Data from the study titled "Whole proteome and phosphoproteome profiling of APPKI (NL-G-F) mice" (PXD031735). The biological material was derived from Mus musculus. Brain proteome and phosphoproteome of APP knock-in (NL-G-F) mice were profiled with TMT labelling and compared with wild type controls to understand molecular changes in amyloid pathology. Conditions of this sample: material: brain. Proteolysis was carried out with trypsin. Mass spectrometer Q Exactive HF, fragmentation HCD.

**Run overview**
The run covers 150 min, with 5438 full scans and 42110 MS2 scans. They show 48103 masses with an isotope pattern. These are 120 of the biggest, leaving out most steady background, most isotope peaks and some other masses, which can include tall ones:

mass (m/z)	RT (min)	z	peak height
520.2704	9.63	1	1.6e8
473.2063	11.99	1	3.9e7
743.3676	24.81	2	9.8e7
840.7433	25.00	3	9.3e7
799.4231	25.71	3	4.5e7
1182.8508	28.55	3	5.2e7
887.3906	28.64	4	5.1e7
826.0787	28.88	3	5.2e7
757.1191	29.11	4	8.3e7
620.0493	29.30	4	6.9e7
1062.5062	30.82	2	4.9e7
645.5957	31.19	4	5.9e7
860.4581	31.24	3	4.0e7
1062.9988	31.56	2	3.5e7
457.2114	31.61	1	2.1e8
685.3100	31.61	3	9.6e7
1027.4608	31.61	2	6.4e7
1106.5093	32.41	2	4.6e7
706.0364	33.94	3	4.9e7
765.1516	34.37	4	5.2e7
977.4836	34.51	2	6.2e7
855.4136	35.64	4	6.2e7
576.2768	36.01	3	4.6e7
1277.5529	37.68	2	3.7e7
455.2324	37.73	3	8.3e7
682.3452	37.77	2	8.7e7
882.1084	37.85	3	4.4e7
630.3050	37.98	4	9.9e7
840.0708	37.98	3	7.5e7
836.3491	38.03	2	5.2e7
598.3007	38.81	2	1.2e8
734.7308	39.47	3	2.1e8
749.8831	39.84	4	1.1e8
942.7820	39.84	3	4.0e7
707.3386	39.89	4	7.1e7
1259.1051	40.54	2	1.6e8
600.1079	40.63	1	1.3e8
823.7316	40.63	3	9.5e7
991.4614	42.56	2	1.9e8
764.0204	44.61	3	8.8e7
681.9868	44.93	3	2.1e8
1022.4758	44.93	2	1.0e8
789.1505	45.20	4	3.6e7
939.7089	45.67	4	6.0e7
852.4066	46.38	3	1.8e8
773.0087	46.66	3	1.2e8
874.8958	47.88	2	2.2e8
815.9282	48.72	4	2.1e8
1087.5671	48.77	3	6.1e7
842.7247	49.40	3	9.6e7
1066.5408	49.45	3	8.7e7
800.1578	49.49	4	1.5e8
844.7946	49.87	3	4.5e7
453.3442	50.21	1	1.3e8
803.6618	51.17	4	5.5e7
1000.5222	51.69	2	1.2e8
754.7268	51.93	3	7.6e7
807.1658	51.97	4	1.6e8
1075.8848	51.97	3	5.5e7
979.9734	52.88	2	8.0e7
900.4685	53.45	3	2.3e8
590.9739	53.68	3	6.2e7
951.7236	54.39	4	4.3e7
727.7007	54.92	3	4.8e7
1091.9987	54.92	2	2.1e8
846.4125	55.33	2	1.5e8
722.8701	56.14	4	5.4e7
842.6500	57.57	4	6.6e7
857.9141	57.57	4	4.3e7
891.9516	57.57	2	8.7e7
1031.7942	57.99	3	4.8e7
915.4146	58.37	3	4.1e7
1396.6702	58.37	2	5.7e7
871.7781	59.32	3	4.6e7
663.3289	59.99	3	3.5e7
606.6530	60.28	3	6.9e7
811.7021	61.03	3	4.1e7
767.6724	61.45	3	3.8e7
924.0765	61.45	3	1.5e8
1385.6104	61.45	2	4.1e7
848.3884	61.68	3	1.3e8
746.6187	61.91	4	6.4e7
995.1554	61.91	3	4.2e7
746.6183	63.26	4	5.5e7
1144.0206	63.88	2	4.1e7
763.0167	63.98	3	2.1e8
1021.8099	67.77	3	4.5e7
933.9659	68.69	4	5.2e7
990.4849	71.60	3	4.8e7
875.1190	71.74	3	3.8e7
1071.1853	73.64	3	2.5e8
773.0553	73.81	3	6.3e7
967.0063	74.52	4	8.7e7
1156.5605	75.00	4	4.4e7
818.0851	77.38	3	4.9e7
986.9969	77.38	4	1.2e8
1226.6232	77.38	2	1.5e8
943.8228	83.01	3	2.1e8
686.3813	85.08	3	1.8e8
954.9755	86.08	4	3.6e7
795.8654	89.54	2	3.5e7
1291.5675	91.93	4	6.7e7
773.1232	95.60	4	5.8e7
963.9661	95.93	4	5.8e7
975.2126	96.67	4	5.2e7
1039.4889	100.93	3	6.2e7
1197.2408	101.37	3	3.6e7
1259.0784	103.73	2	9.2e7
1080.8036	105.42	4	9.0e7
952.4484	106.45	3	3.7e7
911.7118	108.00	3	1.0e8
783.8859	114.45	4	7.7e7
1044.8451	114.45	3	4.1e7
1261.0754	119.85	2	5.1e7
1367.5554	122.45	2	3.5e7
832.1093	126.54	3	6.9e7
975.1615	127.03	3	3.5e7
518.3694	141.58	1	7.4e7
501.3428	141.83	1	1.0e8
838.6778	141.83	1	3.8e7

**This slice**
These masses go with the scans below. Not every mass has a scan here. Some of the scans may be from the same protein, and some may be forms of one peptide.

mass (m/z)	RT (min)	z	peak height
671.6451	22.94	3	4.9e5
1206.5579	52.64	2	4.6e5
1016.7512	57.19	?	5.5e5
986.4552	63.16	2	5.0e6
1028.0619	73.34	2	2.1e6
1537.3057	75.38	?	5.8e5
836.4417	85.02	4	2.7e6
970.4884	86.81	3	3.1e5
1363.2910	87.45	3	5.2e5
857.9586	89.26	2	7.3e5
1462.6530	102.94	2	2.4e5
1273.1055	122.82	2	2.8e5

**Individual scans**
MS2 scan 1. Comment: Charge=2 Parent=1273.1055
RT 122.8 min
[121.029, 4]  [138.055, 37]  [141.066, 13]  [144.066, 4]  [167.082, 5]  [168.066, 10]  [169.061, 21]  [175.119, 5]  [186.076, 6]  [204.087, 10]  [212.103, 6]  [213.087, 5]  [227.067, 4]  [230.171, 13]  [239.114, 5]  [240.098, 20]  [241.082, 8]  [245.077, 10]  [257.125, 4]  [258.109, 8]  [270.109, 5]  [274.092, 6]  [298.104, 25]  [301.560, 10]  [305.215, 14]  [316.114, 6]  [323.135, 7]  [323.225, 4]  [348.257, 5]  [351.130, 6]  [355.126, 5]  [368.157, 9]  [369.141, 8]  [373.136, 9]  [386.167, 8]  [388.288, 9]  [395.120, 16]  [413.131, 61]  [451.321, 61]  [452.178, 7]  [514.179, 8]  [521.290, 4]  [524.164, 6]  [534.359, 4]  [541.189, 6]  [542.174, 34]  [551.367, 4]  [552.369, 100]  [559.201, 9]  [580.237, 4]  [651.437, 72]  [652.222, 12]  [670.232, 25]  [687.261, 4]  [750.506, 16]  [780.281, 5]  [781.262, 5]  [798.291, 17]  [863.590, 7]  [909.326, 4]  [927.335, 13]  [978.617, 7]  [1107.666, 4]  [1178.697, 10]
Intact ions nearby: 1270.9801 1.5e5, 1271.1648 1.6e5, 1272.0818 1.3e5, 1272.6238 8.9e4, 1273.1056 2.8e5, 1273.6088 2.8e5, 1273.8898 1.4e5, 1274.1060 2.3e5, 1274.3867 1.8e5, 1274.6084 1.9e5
Ion assignments:
451.321	y1 +K(+304.21)
552.369	y2 +T
651.437	y3 +V
750.506	y4 +V
863.590	y5 +L
978.617	y6 +D
1107.666	y7 +E
1178.697	y8 +A
534.359	y2-H2O
169.061	b2-H3PO4
298.104	b3-H3PO4
413.131	b4-H3PO4
542.174	b5-H3PO4
670.232	b6-H3PO4
798.291	b7-H3PO4
927.335	b8-H3PO4
227.067	int(ED-H2O)
240.098	int(EQ-H2O)
245.077	int(ED)
257.125	int(QQ)
258.109	int(EQ)
316.114	int(AED)
355.126	int(DEQ-H2O)
368.157	int(EQQ-H2O)
373.136	int(DEQ)
386.167	int(EQQ)
305.215	whole tag
Proposed peptide: (+42.01)-S(+79.97)GEDEQQEQTIAEDLVVTK(+304.21) - 0.99

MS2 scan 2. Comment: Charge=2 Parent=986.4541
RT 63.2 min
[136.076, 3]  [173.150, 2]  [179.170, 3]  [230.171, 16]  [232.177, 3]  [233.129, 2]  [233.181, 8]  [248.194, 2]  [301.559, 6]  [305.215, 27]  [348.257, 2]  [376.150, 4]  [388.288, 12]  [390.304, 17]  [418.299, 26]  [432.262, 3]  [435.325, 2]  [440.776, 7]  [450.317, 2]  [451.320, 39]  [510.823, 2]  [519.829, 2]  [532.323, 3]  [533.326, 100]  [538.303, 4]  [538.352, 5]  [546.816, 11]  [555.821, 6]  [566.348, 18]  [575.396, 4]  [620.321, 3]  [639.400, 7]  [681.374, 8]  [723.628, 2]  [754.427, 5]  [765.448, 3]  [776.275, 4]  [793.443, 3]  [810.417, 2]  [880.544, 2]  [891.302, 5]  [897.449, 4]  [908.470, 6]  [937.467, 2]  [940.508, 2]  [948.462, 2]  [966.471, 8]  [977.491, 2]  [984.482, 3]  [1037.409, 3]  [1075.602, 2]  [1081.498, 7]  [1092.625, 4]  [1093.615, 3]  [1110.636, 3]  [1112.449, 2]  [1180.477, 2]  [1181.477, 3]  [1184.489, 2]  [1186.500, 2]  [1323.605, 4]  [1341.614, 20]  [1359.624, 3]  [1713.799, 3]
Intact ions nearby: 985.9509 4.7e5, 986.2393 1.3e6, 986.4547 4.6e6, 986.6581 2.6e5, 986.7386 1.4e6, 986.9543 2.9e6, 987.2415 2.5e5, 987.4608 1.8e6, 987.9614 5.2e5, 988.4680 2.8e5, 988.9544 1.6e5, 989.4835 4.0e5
Ion assignments:
451.320	y1 +K(+304.21)
566.348	y2 +D
681.374	y3 +D
810.417	y4 +E
897.449	y5 +S
418.299	b1 +(+304.21)-L
533.326	b2 +D
793.443	b4 +PY
908.470	b5 +D
966.471	y6-H3PO4
1081.498	y7-H3PO4
1341.614	y9-H3PO4
977.491	b6-H3PO4
390.304	a1
765.448	a4
937.467	p-H3PO4^2
376.150	int(DPY)
136.076	imm(Y)
305.215	whole tag
Proposed peptide: (+304.21)-LDPYDS(+79.97)SEDDK(+304.21) - 0.90

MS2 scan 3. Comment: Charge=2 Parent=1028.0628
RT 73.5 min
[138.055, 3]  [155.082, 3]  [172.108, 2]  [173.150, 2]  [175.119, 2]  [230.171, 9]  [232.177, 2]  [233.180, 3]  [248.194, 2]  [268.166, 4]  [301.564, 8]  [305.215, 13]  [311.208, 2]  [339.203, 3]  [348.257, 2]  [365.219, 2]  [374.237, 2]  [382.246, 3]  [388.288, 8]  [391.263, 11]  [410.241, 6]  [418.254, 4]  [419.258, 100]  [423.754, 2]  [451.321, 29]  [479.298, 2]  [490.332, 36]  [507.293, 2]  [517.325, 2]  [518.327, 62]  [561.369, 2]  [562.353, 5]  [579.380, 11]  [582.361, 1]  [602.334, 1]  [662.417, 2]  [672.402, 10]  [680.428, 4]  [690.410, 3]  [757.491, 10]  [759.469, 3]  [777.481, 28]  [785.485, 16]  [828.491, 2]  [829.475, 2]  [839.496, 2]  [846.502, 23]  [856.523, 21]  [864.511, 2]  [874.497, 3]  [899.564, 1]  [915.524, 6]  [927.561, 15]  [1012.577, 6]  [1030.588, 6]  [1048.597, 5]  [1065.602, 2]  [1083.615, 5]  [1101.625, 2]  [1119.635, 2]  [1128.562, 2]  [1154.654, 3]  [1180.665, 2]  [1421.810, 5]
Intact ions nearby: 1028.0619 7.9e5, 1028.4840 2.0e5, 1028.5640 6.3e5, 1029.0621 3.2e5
Ion assignments:
451.321	y1 +K(+304.21)
579.380	y2 +Q
680.428	y3 +T
777.481	y4 +P
1128.562	y7 +PSS(+79.97)
419.258	b1 +(+304.21)-N
518.327	b2 +V
672.402	b4 +PG
785.485	b5 +L
856.523	b6 +A
927.561	b7 +A
561.369	y2-H2O
562.353	y2-NH3
662.417	y3-H2O
759.469	y4-H2O
846.502	y5-H3PO4
1030.588	y7-H3PO4
1101.625	y8-H3PO4
839.496	b6-NH3
1180.665	b10-H3PO4
391.263	a1
490.332	a2
757.491	a5
899.564	a7
155.082	int(PG)
268.166	int(PGL)
339.203	int(PGLA)
410.241	int(PGLAA)
507.293	int(PGLAAP)
305.215	whole tag
Proposed peptide: (+304.21)-NVPGLAAPSS(+79.97)PTQK(+304.21) - 0.75; else (+304.21)-NVPGLAAPS(+79.97)SPTQK(+304.21) - 0.25
The peaks do not settle the modification site.

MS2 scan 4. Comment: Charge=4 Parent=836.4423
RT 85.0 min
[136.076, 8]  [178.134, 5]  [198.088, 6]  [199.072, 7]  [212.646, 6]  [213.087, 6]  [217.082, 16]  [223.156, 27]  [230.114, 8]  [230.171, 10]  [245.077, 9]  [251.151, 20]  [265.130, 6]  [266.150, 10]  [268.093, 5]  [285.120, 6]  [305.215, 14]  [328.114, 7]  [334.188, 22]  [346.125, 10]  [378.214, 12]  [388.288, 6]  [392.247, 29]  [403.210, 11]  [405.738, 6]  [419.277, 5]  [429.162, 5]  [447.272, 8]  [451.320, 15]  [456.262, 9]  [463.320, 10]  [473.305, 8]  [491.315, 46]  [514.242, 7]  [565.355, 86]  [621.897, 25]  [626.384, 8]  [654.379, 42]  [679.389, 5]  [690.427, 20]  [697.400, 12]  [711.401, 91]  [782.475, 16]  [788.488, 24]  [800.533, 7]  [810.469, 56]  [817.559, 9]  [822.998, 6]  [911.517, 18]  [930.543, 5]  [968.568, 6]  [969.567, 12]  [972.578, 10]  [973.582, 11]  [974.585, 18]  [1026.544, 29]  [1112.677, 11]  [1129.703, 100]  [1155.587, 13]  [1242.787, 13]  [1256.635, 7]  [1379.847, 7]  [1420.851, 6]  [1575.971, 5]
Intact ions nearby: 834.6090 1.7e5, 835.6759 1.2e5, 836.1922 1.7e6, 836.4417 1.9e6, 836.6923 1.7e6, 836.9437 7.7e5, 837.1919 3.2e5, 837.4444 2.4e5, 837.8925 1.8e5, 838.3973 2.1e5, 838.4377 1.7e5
Ion assignments:
451.320	y1 +K(+304.21)
817.559	y4 +PIR
1129.703	y7 +PSQ
565.355	y7^2
1242.787	y8 +I
621.897	y8^2
1379.847	y9 +H
690.427	y9^2
1575.971	y11 +PV
788.488	y11^2
392.247	b1 +(+304.21)-S
491.315	b2 +V
654.379	b3 +Y
711.401	b4 +G
810.469	b5 +V
911.517	b6 +T
1026.544	b7 +D
1155.587	b8 +E
1256.635	b9 +T
800.533	y4-NH3
1112.677	y7-NH3
822.998	y12-H3PO4^2
930.543	y14-H3PO4^2
463.320	a2
626.384	a3
782.475	a5
199.072	int(TD-H2O)
217.082	int(TD)
223.156	int(HI-CO)
230.114	int(TQ)
245.077	int(DE)
251.151	int(HI)
328.114	int(TDE-H2O)
334.188	int(PVH)
346.125	int(TDE)
447.272	int(PVHI)
679.389	int(PSQPIR)
136.076	imm(Y)
305.215	whole tag
Proposed peptide: (+304.21)-SVYGVTDETQSQS(+79.97)PVHIPSQPIRK(+304.21) with an M+1 precursor - 0.98

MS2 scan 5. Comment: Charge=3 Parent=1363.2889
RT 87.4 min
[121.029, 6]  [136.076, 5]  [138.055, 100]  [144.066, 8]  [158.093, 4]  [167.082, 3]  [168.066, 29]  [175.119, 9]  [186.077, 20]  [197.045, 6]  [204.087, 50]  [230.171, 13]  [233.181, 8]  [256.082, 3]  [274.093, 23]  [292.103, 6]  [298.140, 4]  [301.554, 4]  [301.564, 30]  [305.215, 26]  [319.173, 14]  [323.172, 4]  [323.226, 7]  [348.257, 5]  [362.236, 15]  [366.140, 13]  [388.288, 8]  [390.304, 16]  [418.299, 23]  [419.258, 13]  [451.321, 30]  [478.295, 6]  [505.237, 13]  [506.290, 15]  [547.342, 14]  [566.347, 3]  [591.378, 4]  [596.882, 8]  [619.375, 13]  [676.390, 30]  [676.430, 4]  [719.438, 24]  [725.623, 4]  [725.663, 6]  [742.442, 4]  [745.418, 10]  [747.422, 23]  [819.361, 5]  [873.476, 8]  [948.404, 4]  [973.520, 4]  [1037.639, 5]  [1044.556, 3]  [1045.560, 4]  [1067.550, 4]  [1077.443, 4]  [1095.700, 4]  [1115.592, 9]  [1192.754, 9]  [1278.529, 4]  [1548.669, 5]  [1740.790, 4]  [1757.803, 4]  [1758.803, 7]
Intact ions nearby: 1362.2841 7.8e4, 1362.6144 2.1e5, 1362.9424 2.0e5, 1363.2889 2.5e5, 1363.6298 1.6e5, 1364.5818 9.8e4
Ion assignments: none made
Proposed peptide: unidentified

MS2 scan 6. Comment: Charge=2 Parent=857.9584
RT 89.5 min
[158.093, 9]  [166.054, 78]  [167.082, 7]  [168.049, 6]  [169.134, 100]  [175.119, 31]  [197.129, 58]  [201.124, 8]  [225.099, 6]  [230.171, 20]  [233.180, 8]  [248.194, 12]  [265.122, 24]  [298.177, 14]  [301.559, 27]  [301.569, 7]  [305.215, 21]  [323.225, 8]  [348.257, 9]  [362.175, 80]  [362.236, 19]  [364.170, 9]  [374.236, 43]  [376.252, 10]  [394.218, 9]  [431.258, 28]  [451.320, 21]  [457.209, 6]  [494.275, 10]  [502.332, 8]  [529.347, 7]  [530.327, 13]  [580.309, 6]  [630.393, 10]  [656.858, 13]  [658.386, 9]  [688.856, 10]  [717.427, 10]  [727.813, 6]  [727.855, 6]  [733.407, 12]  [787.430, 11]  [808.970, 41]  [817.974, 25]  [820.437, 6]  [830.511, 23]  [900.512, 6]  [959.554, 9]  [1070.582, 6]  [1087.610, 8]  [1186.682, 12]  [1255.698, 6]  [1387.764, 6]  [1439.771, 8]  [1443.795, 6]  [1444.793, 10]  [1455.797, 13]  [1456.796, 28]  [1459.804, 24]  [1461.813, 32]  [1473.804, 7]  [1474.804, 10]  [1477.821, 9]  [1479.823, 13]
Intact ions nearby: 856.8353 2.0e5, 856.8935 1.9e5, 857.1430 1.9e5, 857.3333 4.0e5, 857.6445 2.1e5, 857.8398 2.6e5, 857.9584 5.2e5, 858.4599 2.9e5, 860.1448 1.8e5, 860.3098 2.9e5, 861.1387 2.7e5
Ion assignments:
175.119	y1 +R
529.347	y4 +IQI
630.393	y5 +T
717.427	y6 +S
830.511	y7 +L
959.554	y8 +E
1087.610	y9 +Q
1186.682	y10 +V
362.236	b1 +(+304.21)-G
158.093	y1-NH3
1070.582	y9-NH3
1255.698	y11-H3PO4
431.258	b2-H3PO4
530.327	b3-H3PO4
658.386	b4-H3PO4
787.430	b5-H3PO4
900.512	b6-H3PO4
808.970	p-H3PO4^2
305.215	whole tag
Proposed peptide: (+304.21)-GS(+79.97)VQELSTIQIR - 0.99

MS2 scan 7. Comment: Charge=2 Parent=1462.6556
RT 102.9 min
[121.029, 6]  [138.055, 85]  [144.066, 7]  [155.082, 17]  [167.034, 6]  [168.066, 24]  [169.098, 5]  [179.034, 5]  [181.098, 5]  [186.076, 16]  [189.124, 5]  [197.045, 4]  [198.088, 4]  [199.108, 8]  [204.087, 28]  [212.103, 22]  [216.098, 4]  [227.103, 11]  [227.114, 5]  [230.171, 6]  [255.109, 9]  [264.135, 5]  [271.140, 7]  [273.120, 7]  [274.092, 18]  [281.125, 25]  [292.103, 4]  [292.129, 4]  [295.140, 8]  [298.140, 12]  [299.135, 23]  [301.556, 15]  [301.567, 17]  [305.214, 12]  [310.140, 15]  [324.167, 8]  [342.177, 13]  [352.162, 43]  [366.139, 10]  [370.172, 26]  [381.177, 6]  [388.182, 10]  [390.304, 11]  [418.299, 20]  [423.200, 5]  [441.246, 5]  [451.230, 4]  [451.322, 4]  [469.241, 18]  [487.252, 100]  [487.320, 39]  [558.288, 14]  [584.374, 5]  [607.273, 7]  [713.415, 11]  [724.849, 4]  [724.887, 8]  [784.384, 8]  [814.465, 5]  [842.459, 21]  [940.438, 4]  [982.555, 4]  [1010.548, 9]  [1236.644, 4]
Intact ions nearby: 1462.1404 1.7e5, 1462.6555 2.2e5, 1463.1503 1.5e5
Ion assignments:
189.124	y2 +AV
487.252	y6
558.288	y7 +A
784.384	y9 +PE
418.299	b1 +(+304.21)-L
940.438	b5
469.241	y6-H2O
487.320	b2-H3PO4
584.374	b3-H3PO4
713.415	b4-H3PO4
842.459	b5-H3PO4
1010.548	b7-H3PO4
1236.644	b9-H3PO4
390.304	a1
198.088	int(GSA-H2O)
212.103	int(PGG)
216.098	int(GSA)
273.120	int(GGSA)
298.140	int(EPA)
299.135	int(PGGS)
370.172	int(PGGSA)
305.214	whole tag
Proposed peptide: (+304.21)-LS(+79.97)PEEPAPEAPETPET(+79.97)PEAPGGSAV with an M+1 precursor - 0.45; else (+304.21)-LS(+79.97)PEEPAPEAPET(+79.97)PETPEAPGGSAV with an M+1 precursor - 0.25
The peaks do not settle the modification site.

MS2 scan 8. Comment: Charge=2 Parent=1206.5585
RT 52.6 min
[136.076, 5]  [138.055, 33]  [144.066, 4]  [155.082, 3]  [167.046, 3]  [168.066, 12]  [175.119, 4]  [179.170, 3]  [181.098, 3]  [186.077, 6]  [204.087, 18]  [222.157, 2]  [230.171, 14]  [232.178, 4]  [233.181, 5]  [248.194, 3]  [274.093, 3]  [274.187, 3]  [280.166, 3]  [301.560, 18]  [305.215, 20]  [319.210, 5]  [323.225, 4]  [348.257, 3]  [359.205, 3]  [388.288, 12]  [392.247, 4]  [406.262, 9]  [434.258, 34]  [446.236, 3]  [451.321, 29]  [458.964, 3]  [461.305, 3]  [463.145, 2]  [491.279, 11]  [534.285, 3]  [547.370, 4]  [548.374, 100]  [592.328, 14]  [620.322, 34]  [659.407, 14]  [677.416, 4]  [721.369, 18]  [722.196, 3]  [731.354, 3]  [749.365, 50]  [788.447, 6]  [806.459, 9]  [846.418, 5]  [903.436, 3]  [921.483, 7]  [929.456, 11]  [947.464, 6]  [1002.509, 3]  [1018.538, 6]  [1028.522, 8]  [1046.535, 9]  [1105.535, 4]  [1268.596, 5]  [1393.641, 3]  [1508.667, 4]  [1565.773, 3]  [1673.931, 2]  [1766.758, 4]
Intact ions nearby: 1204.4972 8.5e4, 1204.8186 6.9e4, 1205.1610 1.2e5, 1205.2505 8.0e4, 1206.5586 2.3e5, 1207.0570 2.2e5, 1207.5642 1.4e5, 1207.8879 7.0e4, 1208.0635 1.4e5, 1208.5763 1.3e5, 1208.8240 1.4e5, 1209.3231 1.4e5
Ion assignments:
451.321	y1 +K(+304.21)
548.374	y2 +P
677.416	y3 +E
806.459	y4 +E
921.483	y5 +D
434.258	b1 +(+304.21)-E
491.279	b2 +G
620.322	b3 +E
749.365	b4 +E
846.418	b5 +P
947.464	b6 +T
1046.535	b7 +V
659.407	y3-H2O
788.447	y4-H2O
1105.535	y7-H3PO4
1268.596	y8-H3PO4
1565.773	y11-H3PO4
731.354	b4-H2O
929.456	b6-H2O
1028.522	b7-H2O
1393.641	b10-H3PO4
1508.667	b11-H3PO4
1766.758	b13-H3PO4
406.262	a1
592.328	a3
721.369	a4
1018.538	a7
136.076	imm(Y)
305.215	whole tag
Proposed peptide: (+304.21)-EGEEPTVYS(+79.97)DDEEPK(+304.21) - 0.99

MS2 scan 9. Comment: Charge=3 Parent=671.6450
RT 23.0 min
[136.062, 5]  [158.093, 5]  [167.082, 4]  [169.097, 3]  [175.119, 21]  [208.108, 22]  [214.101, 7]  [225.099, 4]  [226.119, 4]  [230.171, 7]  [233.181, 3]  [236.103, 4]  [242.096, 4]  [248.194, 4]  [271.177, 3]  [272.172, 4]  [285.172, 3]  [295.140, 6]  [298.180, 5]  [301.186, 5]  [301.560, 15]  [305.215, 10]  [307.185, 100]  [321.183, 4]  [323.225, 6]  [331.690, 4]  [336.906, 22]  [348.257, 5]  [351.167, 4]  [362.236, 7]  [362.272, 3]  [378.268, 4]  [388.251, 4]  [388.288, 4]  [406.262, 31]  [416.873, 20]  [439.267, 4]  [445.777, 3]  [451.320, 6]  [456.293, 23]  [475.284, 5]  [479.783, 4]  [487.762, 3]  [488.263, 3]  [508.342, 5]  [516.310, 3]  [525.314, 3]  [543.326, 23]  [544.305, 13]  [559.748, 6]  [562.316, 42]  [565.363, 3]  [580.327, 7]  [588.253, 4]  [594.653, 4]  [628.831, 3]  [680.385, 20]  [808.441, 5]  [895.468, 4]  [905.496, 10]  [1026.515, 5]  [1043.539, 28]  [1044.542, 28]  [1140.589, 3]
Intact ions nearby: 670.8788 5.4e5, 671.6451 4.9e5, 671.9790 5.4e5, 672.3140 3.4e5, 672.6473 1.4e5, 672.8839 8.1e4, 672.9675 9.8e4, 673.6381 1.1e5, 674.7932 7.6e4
Ion assignments:
175.119	y1 +R
456.293	y4 +PAL
543.326	y5 +S
680.385	y6 +H
808.441	y7 +Q
905.496	y8 +P
406.262	b1 +(+304.21)-T
580.327	b3 +SS
158.093	y1-NH3
271.177	y2-NH3
439.267	y4-NH3
525.314	y5-H2O
331.690	y6-H2O^2
487.762	y9-H3PO4^2
475.284	b2-H2O
562.316	b3-H2O
378.268	a1
305.215	whole tag
488.263	y9-H3PO4^2 iso1
Proposed peptide: (+304.21)-TSSPPS(+79.97)S(+79.97)PQHSPALR - 0.75; else (+304.21)-TSS(+79.97)PPSS(+79.97)PQHSPALR - 0.15; else (+304.21)-TS(+79.97)SPPSS(+79.97)PQHSPALR - 0.05
The peaks do not settle the modification site.

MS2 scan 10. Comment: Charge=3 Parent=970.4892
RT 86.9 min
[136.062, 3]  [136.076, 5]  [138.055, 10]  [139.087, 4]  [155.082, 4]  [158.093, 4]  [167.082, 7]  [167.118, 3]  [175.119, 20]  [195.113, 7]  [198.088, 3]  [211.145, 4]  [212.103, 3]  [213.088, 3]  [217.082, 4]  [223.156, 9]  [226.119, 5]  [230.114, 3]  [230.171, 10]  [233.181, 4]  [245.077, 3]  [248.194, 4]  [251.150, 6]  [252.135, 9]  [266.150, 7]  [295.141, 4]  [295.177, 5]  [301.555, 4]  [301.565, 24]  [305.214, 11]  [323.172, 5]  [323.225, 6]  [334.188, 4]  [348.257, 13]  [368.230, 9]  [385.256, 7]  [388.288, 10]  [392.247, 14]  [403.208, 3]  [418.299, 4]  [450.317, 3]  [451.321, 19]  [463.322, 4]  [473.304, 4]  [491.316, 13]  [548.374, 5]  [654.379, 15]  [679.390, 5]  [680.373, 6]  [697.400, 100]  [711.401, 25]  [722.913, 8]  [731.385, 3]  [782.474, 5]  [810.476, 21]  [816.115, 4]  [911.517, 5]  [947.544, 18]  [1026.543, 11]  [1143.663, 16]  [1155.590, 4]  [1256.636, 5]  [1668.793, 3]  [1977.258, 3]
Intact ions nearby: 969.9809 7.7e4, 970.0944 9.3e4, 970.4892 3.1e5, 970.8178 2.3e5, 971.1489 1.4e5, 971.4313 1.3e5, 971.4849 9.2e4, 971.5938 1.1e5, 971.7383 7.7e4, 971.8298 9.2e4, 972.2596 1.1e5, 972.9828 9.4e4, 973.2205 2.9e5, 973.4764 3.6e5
Ion assignments:
175.119	y1 +R
385.256	y3 +PI
697.400	y6 +PSQ
947.544	y8 +HI
1143.663	y10 +PV
392.247	b1 +(+304.21)-S
491.316	b2 +V
654.379	b3 +Y
711.401	b4 +G
810.476	b5 +V
911.517	b6 +T
1026.543	b7 +D
1155.590	b8 +E
1256.636	b9 +T
158.093	y1-NH3
368.230	y3-NH3
679.390	y6-H2O
680.373	y6-NH3
473.304	b2-H2O
1668.793	b13-H3PO4
463.322	a2
782.474	a5
211.145	int(IP)
212.103	int(TQ-H2O)
217.082	int(TD)
223.156	int(HI-CO)
226.119	int(QP)
230.114	int(TQ)
245.077	int(DE)
251.150	int(HI)
334.188	int(PVH)
136.076	imm(Y)
305.214	whole tag
Proposed peptide: (+304.21)-SVYGVTDETQSQS(+79.97)PVHIPSQPIR - 0.85; else (+304.21)-SVYGVTDETQS(+79.97)QSPVHIPSQPIR - 0.15
The peaks do not settle the modification site.

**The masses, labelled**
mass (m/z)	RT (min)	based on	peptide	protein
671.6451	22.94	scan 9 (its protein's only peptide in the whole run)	(+304.21)-TSSPPS(+79.97)S(+79.97)PQHSPALR (site uncertain)	Prdm2 (rests on one peptide)
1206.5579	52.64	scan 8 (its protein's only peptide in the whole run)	(+304.21)-EGEEPTVYS(+79.97)DDEEPK(+304.21)	Pgrmc1 (rests on one peptide)
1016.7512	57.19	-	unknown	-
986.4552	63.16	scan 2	(+304.21)-LDPYDS(+79.97)SEDDK(+304.21)	Septin4
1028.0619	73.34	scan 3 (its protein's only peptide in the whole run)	(+304.21)-NVPGLAAPSS(+79.97)PTQK(+304.21) (site uncertain)	Ppp6r2 (rests on one peptide)
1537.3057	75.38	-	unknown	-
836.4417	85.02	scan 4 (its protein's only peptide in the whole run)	(+304.21)-SVYGVTDETQSQS(+79.97)PVHIPSQPIRK(+304.21) with an M+1 precursor	Rgs6 (rests on one peptide)
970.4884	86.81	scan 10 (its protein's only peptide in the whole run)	(+304.21)-SVYGVTDETQSQS(+79.97)PVHIPSQPIR (site uncertain)	Rgs6 (rests on one peptide)
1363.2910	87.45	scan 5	unknown	-
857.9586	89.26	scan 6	(+304.21)-GS(+79.97)VQELSTIQIR	Kcnd2
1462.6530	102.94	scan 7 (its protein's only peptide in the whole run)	(+304.21)-LS(+79.97)PEEPAPEAPETPET(+79.97)PEAPGGSAV with an M+1 precursor (only a guess)	Tsc22d3, if the peptide is right (rests on one peptide)
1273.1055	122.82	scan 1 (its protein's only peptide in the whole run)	(+42.01)-S(+79.97)GEDEQQEQTIAEDLVVTK(+304.21)	Pa2g4 (rests on one peptide)

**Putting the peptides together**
- Scans 4 and 10: 2 peptides of Regulator of G-protein signaling 6 (Rgs6, Q9Z2H2). These scans cover residues 232-255 of its 472 residues.